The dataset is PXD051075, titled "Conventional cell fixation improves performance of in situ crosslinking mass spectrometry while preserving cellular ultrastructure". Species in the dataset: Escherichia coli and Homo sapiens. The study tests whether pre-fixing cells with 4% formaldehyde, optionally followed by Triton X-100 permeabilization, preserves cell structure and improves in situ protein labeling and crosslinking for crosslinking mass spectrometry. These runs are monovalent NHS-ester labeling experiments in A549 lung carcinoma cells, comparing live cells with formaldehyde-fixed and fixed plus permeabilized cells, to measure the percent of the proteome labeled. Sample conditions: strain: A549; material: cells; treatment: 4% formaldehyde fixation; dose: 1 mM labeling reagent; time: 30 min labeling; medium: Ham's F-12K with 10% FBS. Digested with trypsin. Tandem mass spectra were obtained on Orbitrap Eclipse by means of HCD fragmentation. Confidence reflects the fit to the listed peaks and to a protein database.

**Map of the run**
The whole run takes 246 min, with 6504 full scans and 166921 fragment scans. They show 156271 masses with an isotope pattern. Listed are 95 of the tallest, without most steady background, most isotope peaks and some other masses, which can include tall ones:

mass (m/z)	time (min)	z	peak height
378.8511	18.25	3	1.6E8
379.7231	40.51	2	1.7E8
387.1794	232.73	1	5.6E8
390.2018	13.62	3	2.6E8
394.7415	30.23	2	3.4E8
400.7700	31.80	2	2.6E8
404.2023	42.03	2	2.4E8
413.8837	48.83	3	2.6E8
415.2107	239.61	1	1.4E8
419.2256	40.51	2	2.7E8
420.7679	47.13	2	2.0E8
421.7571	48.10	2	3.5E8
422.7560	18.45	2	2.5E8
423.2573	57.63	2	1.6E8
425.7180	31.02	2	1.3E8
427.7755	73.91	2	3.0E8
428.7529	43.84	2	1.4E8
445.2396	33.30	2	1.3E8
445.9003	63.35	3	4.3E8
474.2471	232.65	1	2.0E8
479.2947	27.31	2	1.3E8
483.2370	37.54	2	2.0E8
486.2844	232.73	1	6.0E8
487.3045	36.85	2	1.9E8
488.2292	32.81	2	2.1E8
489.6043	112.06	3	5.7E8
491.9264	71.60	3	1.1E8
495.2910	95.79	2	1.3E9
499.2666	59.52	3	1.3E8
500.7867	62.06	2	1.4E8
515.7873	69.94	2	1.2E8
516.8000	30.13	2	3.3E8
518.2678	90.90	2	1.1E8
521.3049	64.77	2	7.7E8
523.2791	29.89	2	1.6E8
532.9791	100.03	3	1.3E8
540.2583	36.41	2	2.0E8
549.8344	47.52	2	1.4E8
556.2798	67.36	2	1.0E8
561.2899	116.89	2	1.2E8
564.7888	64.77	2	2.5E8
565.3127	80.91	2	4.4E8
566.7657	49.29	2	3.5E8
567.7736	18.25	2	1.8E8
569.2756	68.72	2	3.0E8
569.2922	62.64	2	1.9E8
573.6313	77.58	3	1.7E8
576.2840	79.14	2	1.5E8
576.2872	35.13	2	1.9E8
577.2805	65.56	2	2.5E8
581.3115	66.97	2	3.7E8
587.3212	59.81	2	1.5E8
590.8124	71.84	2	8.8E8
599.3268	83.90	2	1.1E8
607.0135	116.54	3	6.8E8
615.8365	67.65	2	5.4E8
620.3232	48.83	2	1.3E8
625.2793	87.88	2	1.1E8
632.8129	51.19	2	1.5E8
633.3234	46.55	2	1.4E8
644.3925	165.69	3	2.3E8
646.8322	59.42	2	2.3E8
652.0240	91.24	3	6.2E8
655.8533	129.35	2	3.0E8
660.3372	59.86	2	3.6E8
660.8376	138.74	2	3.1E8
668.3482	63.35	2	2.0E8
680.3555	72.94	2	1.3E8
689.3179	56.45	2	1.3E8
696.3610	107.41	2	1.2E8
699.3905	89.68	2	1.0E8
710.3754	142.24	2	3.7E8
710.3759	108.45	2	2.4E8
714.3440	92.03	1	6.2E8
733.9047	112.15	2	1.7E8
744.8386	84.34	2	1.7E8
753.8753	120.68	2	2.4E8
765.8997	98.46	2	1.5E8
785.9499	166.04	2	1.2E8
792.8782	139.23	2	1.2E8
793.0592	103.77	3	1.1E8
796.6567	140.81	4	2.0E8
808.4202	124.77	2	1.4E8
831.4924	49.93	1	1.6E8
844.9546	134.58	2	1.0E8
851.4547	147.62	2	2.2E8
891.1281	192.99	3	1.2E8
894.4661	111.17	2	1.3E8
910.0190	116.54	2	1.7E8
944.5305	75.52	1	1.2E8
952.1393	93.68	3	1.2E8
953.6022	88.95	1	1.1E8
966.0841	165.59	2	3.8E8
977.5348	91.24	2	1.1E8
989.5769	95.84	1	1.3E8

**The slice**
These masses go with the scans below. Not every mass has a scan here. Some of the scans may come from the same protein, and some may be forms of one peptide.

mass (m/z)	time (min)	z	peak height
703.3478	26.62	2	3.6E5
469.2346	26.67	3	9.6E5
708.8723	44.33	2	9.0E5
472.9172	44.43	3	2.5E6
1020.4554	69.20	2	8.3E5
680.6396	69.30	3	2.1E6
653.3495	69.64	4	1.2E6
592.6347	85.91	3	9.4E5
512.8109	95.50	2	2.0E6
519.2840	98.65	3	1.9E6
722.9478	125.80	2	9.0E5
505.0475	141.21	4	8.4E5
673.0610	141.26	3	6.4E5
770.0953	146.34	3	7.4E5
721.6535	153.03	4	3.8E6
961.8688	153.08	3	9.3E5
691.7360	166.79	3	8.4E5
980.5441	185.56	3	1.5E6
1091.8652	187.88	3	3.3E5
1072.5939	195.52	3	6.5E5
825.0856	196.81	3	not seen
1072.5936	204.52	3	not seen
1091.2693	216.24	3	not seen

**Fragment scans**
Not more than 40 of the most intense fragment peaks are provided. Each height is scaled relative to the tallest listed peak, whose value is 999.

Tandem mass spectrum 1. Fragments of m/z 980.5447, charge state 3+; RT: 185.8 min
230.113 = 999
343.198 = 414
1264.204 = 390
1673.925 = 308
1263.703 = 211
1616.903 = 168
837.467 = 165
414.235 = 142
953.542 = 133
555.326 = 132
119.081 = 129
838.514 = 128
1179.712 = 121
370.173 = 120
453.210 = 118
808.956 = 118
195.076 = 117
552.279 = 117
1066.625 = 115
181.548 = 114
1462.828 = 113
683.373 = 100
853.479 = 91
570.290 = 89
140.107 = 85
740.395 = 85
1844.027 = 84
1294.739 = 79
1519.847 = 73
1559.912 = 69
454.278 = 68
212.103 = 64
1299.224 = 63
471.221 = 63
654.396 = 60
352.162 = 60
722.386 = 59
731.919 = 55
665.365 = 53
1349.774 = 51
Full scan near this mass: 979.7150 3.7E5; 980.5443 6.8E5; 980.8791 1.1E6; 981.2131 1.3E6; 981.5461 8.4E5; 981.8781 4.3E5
Explained peaks: b(2) at 230.113, b(3) at 343.198, y(25)^2+i at 1264.204, y(16) at 1673.925, y(25)^2 at 1263.703, y(15) at 1616.903, y(16)^2 at 837.467, b(4) at 414.235, y(8) at 953.542, y(5) at 555.326, y(7) at 838.514, y(10) at 1179.712, internal PGSQ at 370.173, y(15)^2 at 808.956, y(9) at 1066.625, y(13) at 1462.828, internal PGSQTV at 570.290, y(18) at 1844.027, y(11) at 1294.739, y(14) at 1519.847, y(4) at 454.278, b(2)-H2O at 212.103, y(26)^2 at 1299.224, internal PGSQT at 471.221, y(6) at 654.396, y(13)^2 at 731.919
ID: TQIAPGSQTVLGIGPGPADLIDK[Propionyl]VTGHLK (fairly high)
Protein: Peptidyl-tRNA hydrolase 2, mitochondrial (PTRH2, Q9Y3E5)

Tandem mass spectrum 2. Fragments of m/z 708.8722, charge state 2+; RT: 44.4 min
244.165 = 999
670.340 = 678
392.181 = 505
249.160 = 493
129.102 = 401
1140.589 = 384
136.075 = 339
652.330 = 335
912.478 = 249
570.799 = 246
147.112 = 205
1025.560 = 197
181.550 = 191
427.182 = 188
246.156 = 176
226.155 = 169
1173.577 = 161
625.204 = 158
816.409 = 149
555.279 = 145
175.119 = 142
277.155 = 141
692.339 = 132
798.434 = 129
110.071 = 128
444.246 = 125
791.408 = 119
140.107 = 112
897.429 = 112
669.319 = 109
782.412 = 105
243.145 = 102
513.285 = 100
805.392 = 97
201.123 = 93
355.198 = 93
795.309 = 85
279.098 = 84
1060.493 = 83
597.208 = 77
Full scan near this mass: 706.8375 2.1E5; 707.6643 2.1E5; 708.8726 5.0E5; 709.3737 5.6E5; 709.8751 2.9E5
Explained peaks: y(2) at 244.165, y(6) at 670.340, b(3) at 392.181, a(2) at 249.160, y(1)-H2O at 129.102, y(10) at 1140.589, imm(Y) at 136.075, y(11)^2 at 652.330, y(8) at 912.478, y(10)^2 at 570.799, y(1) at 147.112, y(9) at 1025.560, internal PEAE at 427.182, y(2)-H2O at 226.155, b(10) at 1173.577, y(5)-H2O at 555.279, b(2) at 277.155, y(7) at 798.434, y(4) at 444.246, internal NK at 243.145, y(9)^2 at 513.285, y(3)-H2O at 355.198, internal YD at 279.098
ID: IYDLNKPEAEPK (high)
Protein: Serine-threonine kinase receptor-associated protein (STRAP, Q9Y3F4)

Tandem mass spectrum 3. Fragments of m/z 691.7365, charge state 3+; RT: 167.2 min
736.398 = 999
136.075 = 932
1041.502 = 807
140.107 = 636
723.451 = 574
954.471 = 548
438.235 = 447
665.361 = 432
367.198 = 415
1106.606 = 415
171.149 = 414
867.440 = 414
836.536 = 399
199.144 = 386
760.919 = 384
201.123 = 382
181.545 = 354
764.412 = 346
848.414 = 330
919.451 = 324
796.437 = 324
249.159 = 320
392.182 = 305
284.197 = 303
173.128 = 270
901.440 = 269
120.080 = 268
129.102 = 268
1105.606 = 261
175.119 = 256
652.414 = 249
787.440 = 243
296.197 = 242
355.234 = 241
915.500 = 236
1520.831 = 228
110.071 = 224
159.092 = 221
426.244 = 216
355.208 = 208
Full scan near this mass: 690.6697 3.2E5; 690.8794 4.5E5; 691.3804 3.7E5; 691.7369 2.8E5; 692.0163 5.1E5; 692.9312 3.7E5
Explained peaks: y(7) at 723.451, a(2) at 171.149, y(8) at 836.536, b(2) at 199.144, y(14)^2 at 760.919, y(2)-NH3 at 201.123, y(15)^2 at 796.437, y(1)-H2O at 129.102, y(6) at 652.414, y(15)-H2O^2 at 787.440, internal VK[Propionyl]A at 355.234, y(14) at 1520.831, imm(H) at 110.071, y(4) at 426.244, y(3) at 355.208
ID: VVVK[Propionyl]APDEETLIALLAHAK (low)
Protein: Peptidyl-tRNA hydrolase 2, mitochondrial (PTRH2, Q9Y3E5), if the peptide is right

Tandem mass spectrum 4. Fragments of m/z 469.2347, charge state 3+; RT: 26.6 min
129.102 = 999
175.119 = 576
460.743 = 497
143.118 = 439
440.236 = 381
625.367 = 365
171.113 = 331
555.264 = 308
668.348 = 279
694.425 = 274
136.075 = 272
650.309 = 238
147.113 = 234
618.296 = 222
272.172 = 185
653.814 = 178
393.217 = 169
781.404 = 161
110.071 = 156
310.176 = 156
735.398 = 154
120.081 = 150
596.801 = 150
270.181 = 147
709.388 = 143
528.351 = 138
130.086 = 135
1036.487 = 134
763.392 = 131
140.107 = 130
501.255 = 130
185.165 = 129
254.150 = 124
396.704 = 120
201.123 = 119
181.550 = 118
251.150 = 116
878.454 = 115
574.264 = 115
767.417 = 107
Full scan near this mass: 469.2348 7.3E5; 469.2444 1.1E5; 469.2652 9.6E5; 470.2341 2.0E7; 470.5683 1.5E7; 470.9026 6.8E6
Explained peaks: y(1)-H2O at 129.102, a(2) at 143.118, b(2) at 171.113, imm(Y) at 136.075, y(1) at 147.113, y(12)^2 at 618.296, y(13)^2 at 653.814, imm(H) at 110.071, y(2) at 310.176, y(7) at 709.388, y(1)-NH3 at 130.086, y(10) at 1036.487, y(11)-NH3^2 at 574.264
ID: VAAQCSHAAVSAYK (fairly high)
Protein: Peptidyl-tRNA hydrolase 2, mitochondrial (PTRH2, Q9Y3E5)

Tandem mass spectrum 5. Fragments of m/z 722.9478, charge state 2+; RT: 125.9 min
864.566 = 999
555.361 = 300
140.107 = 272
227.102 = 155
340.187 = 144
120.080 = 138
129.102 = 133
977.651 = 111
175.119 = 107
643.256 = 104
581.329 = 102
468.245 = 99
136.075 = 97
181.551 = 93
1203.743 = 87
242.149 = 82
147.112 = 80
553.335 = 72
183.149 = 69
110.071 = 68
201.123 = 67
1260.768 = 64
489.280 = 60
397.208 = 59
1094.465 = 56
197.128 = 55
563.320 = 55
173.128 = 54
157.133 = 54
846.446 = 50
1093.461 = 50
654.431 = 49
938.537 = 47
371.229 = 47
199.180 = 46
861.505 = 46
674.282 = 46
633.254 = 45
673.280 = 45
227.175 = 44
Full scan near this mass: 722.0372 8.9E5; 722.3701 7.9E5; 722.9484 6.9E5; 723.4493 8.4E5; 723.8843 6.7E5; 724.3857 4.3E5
Explained peaks: y(7) at 864.566, y(4) at 555.361, internal PE at 227.102, internal PEL at 340.187, y(8) at 977.651, y(1) at 175.119, b(5) at 581.329, b(4) at 468.245, y(10) at 1203.743, b(2) at 242.149, a(5) at 553.335, y(11) at 1260.768, internal GPEL at 397.208, internal VP at 197.128, b(5)-H2O at 563.320, a(1) at 157.133, y(5) at 654.431
ID: K[Propionyl]GPELPLVPVK[Propionyl]R (medium); else [Propionyl]-KGPELPLVPVK[Propionyl]R (very low)
Too few site-determining ions to place the modification firmly.
Protein: U5 small nuclear ribonucleoprotein 40 kDa protein (SNRNP40, Q96DI7)

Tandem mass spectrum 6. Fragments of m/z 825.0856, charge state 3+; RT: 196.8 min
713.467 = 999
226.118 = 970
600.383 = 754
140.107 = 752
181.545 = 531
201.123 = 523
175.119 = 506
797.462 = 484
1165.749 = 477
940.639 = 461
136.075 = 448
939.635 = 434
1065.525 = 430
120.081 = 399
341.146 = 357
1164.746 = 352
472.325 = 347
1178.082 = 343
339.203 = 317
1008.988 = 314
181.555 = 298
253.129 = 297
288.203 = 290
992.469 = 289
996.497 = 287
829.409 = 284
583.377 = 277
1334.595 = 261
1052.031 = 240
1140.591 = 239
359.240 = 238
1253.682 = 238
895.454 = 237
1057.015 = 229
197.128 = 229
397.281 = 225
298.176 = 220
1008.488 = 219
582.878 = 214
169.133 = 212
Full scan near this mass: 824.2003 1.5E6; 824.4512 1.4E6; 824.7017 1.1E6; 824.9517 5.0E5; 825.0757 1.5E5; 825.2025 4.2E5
Explained peaks: y(1) at 175.119, imm(Y) at 136.075, b(19)^2 at 1065.525, imm(F) at 120.081, b(18)^2 at 1008.988, b(21)-H2O^2 at 1140.591, b(19)-NH3^2 at 1057.015
ID: YFPERAGNATYPSAPRHTIAPR as its M+1 isotope (very low)

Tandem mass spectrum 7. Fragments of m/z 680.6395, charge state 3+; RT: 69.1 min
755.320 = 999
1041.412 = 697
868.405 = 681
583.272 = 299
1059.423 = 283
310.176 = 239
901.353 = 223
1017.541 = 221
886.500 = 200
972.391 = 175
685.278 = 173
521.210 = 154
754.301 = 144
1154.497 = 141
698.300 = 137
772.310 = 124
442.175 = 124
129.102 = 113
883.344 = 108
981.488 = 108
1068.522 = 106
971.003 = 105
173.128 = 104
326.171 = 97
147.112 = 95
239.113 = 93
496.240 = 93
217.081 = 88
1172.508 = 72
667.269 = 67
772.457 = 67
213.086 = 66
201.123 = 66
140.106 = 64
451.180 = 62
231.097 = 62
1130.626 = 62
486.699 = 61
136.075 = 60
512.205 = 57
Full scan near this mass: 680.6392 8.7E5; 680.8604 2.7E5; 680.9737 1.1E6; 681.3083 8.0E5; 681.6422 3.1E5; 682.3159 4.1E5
Explained peaks: y(7) at 755.320, b(10)-H2O at 1041.412, y(8) at 868.405, y(5) at 583.272, b(10) at 1059.423, y(2) at 310.176, b(8) at 901.353, b(9) at 972.391, b(6) at 685.278, b(10)-H2O^2 at 521.210, b(7)-H2O at 754.301, b(11)-H2O at 1154.497, y(6) at 698.300, b(7) at 772.310, b(8)-H2O^2 at 442.175, y(1)-H2O at 129.102, b(8)-H2O at 883.344, y(9) at 981.488, y(10) at 1068.522, internal SI-CO at 173.128, y(1) at 147.112, b(2) at 239.113, y(4) at 496.240, internal TD at 217.081, b(11) at 1172.508, b(6)-H2O at 667.269, internal TE-H2O at 213.086, internal SI at 201.123, b(8)^2 at 451.180, internal TE at 231.097, b(9)^2 at 486.699, imm(Y) at 136.075
ID: THTDTESEASILGDSGEYK (high)
Protein: Peptidyl-tRNA hydrolase 2, mitochondrial (PTRH2, Q9Y3E5)

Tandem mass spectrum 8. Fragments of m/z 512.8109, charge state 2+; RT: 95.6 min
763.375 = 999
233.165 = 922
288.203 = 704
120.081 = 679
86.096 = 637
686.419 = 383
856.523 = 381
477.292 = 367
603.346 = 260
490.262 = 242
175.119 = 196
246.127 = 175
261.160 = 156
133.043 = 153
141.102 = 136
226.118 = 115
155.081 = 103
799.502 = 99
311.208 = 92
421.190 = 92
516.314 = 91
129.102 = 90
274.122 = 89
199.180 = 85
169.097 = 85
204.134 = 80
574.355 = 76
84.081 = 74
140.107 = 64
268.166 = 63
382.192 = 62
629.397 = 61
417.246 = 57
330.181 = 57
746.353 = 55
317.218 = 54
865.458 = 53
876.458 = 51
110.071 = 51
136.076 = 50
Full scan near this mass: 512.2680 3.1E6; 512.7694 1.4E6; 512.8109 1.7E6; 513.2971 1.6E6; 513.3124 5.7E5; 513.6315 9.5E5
Explained peaks: imm(L/I) at 86.096, y(6) at 686.419, y(8) at 856.523, y(9)^2 at 477.292, y(1) at 175.119, a(2) at 141.102, b(3) at 226.118, y(7) at 799.502, y(4) at 516.314, b(2) at 169.097, internal PGL at 268.166, y(5) at 629.397, y(3) at 417.246
ID: APGLGLVLER (high)
Protein: Pseudouridylate synthase 1 homolog (PUS1, Q9Y606)

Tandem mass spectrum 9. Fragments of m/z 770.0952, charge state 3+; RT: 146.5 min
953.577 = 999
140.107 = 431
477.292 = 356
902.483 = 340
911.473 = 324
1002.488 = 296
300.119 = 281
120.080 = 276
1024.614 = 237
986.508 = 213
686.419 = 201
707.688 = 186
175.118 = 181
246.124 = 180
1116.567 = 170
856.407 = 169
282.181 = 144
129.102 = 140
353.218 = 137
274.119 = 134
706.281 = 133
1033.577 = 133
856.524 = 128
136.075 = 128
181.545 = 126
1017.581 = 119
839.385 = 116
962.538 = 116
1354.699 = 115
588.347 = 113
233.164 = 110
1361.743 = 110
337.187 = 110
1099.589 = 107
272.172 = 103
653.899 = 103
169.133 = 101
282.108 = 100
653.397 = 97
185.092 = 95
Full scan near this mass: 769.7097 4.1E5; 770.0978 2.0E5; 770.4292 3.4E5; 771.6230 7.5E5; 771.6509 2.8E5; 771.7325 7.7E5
Explained peaks: y(9) at 953.577, y(9)^2 at 477.292, b(9) at 1002.488, y(10) at 1024.614, y(6) at 686.419, y(1) at 175.118, a(2) at 246.124, internal PK[Propionyl]A at 353.218, b(2) at 274.119, y(8) at 856.524, y(19)^2 at 1017.581, b(12) at 1354.699, y(12)^2+i at 653.899, y(12)^2 at 653.397
ID: SWGTEKVDVPK[Propionyl]APGLGLVLER as its M+1 isotope (low)
Protein: Pseudouridylate synthase 1 homolog (PUS1, Q9Y606), if the peptide is right

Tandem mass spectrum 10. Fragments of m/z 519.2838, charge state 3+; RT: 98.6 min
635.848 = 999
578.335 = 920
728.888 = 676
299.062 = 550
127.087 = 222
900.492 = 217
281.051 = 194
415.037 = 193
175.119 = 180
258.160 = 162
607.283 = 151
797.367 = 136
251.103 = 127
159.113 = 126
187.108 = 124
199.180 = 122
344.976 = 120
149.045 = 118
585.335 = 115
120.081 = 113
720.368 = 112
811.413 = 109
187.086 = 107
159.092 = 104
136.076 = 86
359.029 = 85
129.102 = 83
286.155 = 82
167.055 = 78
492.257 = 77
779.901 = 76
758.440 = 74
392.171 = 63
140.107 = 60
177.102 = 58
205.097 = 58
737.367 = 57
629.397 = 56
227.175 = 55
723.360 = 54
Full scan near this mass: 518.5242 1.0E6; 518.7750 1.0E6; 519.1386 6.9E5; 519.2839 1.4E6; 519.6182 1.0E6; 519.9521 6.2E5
Explained peaks: y(10)^2 at 635.848, y(9)^2 at 578.335, y(11)^2 at 728.888, y(7) at 900.492, y(1) at 175.119, a(2) at 258.160, y(4) at 585.335, imm(F) at 120.081, y(11)-NH3^2 at 720.368, imm(W) at 159.092, b(2) at 286.155
ID: VWDVRPFAPK[Propionyl]ER (medium)
Protein: U5 small nuclear ribonucleoprotein 40 kDa protein (SNRNP40, Q96DI7), if the peptide is right

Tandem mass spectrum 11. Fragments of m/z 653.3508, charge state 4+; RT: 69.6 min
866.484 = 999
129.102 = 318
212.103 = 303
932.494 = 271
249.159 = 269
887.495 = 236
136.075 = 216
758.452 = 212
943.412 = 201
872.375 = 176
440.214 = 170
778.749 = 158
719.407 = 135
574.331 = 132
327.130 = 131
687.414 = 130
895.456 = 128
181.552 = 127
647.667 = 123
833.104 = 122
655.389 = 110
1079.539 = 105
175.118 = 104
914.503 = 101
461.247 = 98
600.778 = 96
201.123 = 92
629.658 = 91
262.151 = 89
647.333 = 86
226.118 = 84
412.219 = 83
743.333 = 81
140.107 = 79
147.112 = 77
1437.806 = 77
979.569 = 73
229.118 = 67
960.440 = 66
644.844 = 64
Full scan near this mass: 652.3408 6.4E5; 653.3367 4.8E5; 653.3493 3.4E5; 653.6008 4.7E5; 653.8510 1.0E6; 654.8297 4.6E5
Explained peaks: y(1)-H2O at 129.102, y(17)^2 at 932.494, a(2) at 249.159, imm(Y) at 136.075, y(21)^3 at 778.749, y(13)^2 at 719.407, y(22)^3 at 833.104, y(9) at 914.503, y(1) at 147.112, y(13) at 1437.806
ID: IYDLNKPEAEPK[Propionyl]EISGHTSGIKK (very low)
Protein: Serine-threonine kinase receptor-associated protein (STRAP, Q9Y3F4), if the peptide is right

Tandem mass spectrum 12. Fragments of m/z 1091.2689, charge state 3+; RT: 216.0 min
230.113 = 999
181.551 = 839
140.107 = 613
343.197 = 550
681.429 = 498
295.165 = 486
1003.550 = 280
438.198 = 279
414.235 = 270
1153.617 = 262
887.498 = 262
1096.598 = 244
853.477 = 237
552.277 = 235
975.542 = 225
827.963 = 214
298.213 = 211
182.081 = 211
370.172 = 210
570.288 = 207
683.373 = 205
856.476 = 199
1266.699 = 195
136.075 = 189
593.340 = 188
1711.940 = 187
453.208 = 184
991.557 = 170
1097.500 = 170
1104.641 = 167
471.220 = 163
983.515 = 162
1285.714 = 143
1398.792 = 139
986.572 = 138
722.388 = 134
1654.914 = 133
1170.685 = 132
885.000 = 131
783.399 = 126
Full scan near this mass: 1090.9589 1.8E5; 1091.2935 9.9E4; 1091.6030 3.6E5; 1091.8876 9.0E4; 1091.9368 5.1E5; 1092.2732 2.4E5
Against scan 1, the neutral mass is about 332.17 Da heavier. The peaks in common include scan 1's b(2), b(3) and b(4). Moved by the same mass: that scan's y(5) to 887.498 (y(7) here), y(6) to 986.572 (y(8) here), y(7) to 1170.685 (y(9) here), y(8) to 1285.714 (y(10) here), y(9) to 1398.792 (y(11) here).
Explained peaks: b(2) at 230.113, b(3) at 343.197, y(2) at 295.165, y(18)^2 at 1003.550, internal PGPAD at 438.198, b(4) at 414.235, b(12) at 1153.617, y(7) at 887.498, b(11) at 1096.598, internal LK[Propionyl] at 298.213, y(1) at 182.081, internal PGSQ at 370.172, internal PGSQTV at 570.288, b(13) at 1266.699, imm(Y) at 136.075, internal PGSQT at 471.220, b(10) at 983.515, y(10) at 1285.714, y(11) at 1398.792, y(8) at 986.572, y(9) at 1170.685, b(8) at 783.399
ID: TQIAPGSQTVLGIGPGPADLIDK[Propionyl]VTGHLK[Propionyl]LY (fairly high)
Protein: Peptidyl-tRNA hydrolase 2, mitochondrial (PTRH2, Q9Y3E5)

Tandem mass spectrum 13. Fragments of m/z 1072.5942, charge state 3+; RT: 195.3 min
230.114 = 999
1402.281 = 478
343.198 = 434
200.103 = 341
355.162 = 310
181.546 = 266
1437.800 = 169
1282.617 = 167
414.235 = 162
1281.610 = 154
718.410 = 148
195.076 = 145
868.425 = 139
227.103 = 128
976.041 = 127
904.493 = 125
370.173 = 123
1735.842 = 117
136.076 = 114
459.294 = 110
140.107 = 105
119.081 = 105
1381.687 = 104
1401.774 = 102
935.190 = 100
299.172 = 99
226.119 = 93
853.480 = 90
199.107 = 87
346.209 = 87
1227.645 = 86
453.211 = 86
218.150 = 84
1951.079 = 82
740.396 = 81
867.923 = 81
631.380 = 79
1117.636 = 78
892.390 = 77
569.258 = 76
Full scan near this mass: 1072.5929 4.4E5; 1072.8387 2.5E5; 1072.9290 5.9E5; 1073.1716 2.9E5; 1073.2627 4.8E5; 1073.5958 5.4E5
Explained peaks: b(2) at 230.114, b(3) at 343.198, b(4) at 414.235, internal PGSQ at 370.173, imm(Y) at 136.076, y(27)^2 at 1401.774, internal APG at 226.119
ID: TQIAPGSQTVLGIGPGPADLIDKVTGHLK[Propionyl]LY (very low); else TQIAPGSQTVLGIGPGPADLIDK[Propionyl]VTGHLKLY (very low)
Too few site-determining ions to place the modification firmly.
Protein: Peptidyl-tRNA hydrolase 2, mitochondrial (PTRH2, Q9Y3E5), if the peptide is right

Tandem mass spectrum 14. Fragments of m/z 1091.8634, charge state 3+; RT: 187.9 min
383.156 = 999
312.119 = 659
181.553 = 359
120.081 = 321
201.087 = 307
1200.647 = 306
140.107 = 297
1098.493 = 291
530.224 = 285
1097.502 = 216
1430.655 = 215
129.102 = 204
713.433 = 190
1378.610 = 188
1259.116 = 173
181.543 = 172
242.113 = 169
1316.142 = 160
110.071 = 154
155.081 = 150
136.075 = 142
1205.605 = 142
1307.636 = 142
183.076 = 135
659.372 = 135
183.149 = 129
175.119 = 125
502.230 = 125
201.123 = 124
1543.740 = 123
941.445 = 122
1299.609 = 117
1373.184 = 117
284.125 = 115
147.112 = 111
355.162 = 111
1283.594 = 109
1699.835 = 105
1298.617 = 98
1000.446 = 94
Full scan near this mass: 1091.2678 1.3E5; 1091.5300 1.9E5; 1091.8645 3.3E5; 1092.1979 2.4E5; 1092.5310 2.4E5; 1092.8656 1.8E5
Explained peaks: none made
ID: no confident match

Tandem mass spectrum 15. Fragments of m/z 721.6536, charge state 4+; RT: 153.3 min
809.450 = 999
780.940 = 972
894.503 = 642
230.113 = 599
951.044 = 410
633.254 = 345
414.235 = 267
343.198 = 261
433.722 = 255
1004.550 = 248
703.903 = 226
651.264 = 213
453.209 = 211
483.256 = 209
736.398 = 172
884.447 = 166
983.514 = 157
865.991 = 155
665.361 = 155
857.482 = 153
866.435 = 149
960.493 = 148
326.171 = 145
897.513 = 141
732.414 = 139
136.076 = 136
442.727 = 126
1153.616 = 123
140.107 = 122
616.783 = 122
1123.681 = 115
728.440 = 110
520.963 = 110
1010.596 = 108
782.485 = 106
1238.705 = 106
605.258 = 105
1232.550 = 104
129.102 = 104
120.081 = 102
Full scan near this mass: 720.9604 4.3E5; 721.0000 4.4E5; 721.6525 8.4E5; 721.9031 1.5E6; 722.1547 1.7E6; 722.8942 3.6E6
Against scan 1, this peptide measures about 56.03 Da lighter. The peaks in common include that scan's b(2), b(3) and b(4). Moved by the same mass: scan 1's y(7) to 782.485, y(8) to 897.513, y(9) to 1010.596, y(10) to 1123.681, y(11) to 1238.705.
Explained peaks: y(16)^2 at 809.450, y(15)^2 at 780.940, y(18)^2 at 894.503, b(2) at 230.113, y(19)^2 at 951.044, b(4) at 414.235, b(3) at 343.198, y(13)^2 at 703.903, b(9) at 884.447, b(10) at 983.514, y(17)^2 at 865.991, y(17)-NH3^2 at 857.482, b(9)-H2O at 866.435, b(3)-NH3 at 326.171, y(8) at 897.513, y(14)^2 at 732.414, b(12) at 1153.616, y(10) at 1123.681, y(15)^3 at 520.963, y(9) at 1010.596, y(7) at 782.485, y(11) at 1238.705, y(1)-H2O at 129.102
ID: TQIAPGSQTVLGIGPGPADLIDKVTGHLK (high)
Protein: Peptidyl-tRNA hydrolase 2, mitochondrial (PTRH2, Q9Y3E5)

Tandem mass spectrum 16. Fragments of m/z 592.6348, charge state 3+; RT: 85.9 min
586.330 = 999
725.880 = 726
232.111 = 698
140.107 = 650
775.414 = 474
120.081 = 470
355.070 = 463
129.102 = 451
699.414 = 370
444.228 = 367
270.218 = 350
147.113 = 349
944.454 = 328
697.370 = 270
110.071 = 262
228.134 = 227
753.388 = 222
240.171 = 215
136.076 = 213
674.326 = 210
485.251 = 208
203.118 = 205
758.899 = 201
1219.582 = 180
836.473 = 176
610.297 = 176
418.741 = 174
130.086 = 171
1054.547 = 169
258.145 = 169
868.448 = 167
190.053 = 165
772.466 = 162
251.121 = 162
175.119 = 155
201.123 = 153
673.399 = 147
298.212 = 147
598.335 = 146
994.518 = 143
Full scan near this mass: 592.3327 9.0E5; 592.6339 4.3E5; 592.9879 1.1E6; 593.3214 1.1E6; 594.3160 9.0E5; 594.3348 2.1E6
Explained peaks: a(2) at 232.111, imm(F) at 120.081, y(1)-H2O at 129.102, b(3) at 444.228, y(1) at 147.113, y(8) at 944.454, imm(H) at 110.071, y(5) at 674.326, y(12)^2 at 758.899, y(10) at 1219.582, y(10)^2 at 610.297, y(1)-NH3 at 130.086, y(2)-H2O at 258.145
ID: C[Carbamidomethyl]VK[Propionyl]IFQGNVHNFEK (low)
Protein: U5 small nuclear ribonucleoprotein 40 kDa protein (SNRNP40, Q96DI7), if the peptide is right

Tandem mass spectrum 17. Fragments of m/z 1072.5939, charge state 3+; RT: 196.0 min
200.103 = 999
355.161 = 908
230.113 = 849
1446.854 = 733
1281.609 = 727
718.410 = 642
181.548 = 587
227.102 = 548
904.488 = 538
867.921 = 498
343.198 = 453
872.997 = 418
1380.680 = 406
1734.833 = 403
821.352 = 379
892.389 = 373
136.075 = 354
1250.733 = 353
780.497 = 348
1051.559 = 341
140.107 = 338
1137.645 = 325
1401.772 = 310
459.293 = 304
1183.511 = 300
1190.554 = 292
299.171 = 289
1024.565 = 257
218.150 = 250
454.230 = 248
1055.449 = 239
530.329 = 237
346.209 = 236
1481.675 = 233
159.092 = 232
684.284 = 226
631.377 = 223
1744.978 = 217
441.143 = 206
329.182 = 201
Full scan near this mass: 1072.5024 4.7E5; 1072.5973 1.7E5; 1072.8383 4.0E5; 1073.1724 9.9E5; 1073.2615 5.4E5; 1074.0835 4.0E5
Explained peaks: b(2) at 230.113, b(3) at 343.198, imm(Y) at 136.075, y(27)^2 at 1401.772
ID: TQIAPGSQTVLGIGPGPADLIDKVTGHLK[Propionyl]LY (very low); else TQIAPGSQTVLGIGPGPADLIDK[Propionyl]VTGHLKLY (very low)
Too few site-determining ions to place the modification firmly.
Protein: Peptidyl-tRNA hydrolase 2, mitochondrial (PTRH2, Q9Y3E5), if the peptide is right

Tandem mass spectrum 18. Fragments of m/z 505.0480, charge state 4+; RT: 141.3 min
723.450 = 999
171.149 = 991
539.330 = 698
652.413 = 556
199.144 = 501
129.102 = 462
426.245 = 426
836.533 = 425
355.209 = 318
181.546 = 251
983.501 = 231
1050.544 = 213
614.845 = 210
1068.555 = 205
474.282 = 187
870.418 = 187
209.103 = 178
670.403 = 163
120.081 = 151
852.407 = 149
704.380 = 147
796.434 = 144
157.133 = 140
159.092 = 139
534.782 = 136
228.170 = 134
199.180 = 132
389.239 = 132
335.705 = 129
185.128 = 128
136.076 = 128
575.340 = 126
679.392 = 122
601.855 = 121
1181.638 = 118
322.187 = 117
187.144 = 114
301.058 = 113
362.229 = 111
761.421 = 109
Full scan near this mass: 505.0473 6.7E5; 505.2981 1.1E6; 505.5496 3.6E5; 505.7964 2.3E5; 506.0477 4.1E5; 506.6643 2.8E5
Explained peaks: y(7) at 723.450, a(2) at 171.149, y(5) at 539.330, y(6) at 652.413, b(2) at 199.144, y(1)-H2O at 129.102, y(4) at 426.245, y(8) at 836.533, y(3) at 355.209, b(10)-H2O at 1050.544, b(10) at 1068.555, internal AH at 209.103, y(15)^2 at 796.434, internal IA-CO at 157.133, b(10)^2 at 534.782, internal VK at 228.170, internal IA at 185.128, b(11) at 1181.638, internal LAH at 322.187, y(7)^2 at 362.229
ID: VVVKAPDEETLIALLAHAK (high)
Protein: Peptidyl-tRNA hydrolase 2, mitochondrial (PTRH2, Q9Y3E5)

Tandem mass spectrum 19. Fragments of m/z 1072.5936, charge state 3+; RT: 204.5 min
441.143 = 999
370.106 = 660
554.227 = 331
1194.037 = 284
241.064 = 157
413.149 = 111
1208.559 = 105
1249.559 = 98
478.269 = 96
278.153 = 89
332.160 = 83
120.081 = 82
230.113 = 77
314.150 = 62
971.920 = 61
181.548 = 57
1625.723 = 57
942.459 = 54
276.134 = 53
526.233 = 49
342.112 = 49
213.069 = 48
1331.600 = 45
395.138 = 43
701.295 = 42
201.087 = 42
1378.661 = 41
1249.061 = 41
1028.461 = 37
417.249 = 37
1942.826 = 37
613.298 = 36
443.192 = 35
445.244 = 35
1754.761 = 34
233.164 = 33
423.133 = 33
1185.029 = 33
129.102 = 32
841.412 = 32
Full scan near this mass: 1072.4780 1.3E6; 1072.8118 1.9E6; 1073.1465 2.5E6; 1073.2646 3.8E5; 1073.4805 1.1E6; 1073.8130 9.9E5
Explained peaks: none made
ID: no confident match

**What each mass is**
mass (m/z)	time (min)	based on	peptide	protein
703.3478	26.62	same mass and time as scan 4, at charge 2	VAAQCSHAAVSAYK	PTRH2
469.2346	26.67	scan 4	VAAQCSHAAVSAYK	PTRH2
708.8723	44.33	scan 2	IYDLNKPEAEPK	STRAP
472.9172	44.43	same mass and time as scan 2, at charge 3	IYDLNKPEAEPK	STRAP
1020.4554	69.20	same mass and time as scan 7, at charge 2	THTDTESEASILGDSGEYK	PTRH2
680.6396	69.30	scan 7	THTDTESEASILGDSGEYK	PTRH2
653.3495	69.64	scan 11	IYDLNKPEAEPK[Propionyl]EISGHTSGIKK (only a guess)	STRAP, if the peptide is right
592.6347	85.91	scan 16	C[Carbamidomethyl]VK[Propionyl]IFQGNVHNFEK (only a guess)	SNRNP40, if the peptide is right
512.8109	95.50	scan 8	APGLGLVLER	PUS1
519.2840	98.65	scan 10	VWDVRPFAPK[Propionyl]ER (uncertain)	SNRNP40, if the peptide is right
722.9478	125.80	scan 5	K[Propionyl]GPELPLVPVK[Propionyl]R (site uncertain)	SNRNP40
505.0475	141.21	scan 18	VVVKAPDEETLIALLAHAK	PTRH2
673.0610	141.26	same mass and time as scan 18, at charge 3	VVVKAPDEETLIALLAHAK	PTRH2
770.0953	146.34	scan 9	SWGTEKVDVPK[Propionyl]APGLGLVLER as its M+1 isotope (only a guess)	PUS1, if the peptide is right
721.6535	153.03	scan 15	TQIAPGSQTVLGIGPGPADLIDKVTGHLK	PTRH2
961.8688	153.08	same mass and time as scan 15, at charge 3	TQIAPGSQTVLGIGPGPADLIDKVTGHLK	PTRH2
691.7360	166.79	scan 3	VVVK[Propionyl]APDEETLIALLAHAK (only a guess)	PTRH2, if the peptide is right
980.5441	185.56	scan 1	TQIAPGSQTVLGIGPGPADLIDK[Propionyl]VTGHLK	PTRH2
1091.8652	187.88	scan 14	no label	-
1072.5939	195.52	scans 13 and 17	TQIAPGSQTVLGIGPGPADLIDKVTGHLK[Propionyl]LY (only a guess)	PTRH2, if the peptide is right
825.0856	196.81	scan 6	YFPERAGNATYPSAPRHTIAPR as its M+1 isotope (only a guess)	-
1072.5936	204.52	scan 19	no label	-
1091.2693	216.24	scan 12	TQIAPGSQTVLGIGPGPADLIDK[Propionyl]VTGHLK[Propionyl]LY	PTRH2

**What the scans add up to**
- Scans 1, 4, 7, 12, 15 and 18: 5 peptides of Peptidyl-tRNA hydrolase 2, mitochondrial (PTRH2, Q9Y3E5). These scans cover residues 48-66, 82-95, 116-134 and 149-179 of its 179 residues. Scans 3, 13 and 17 may belong here too.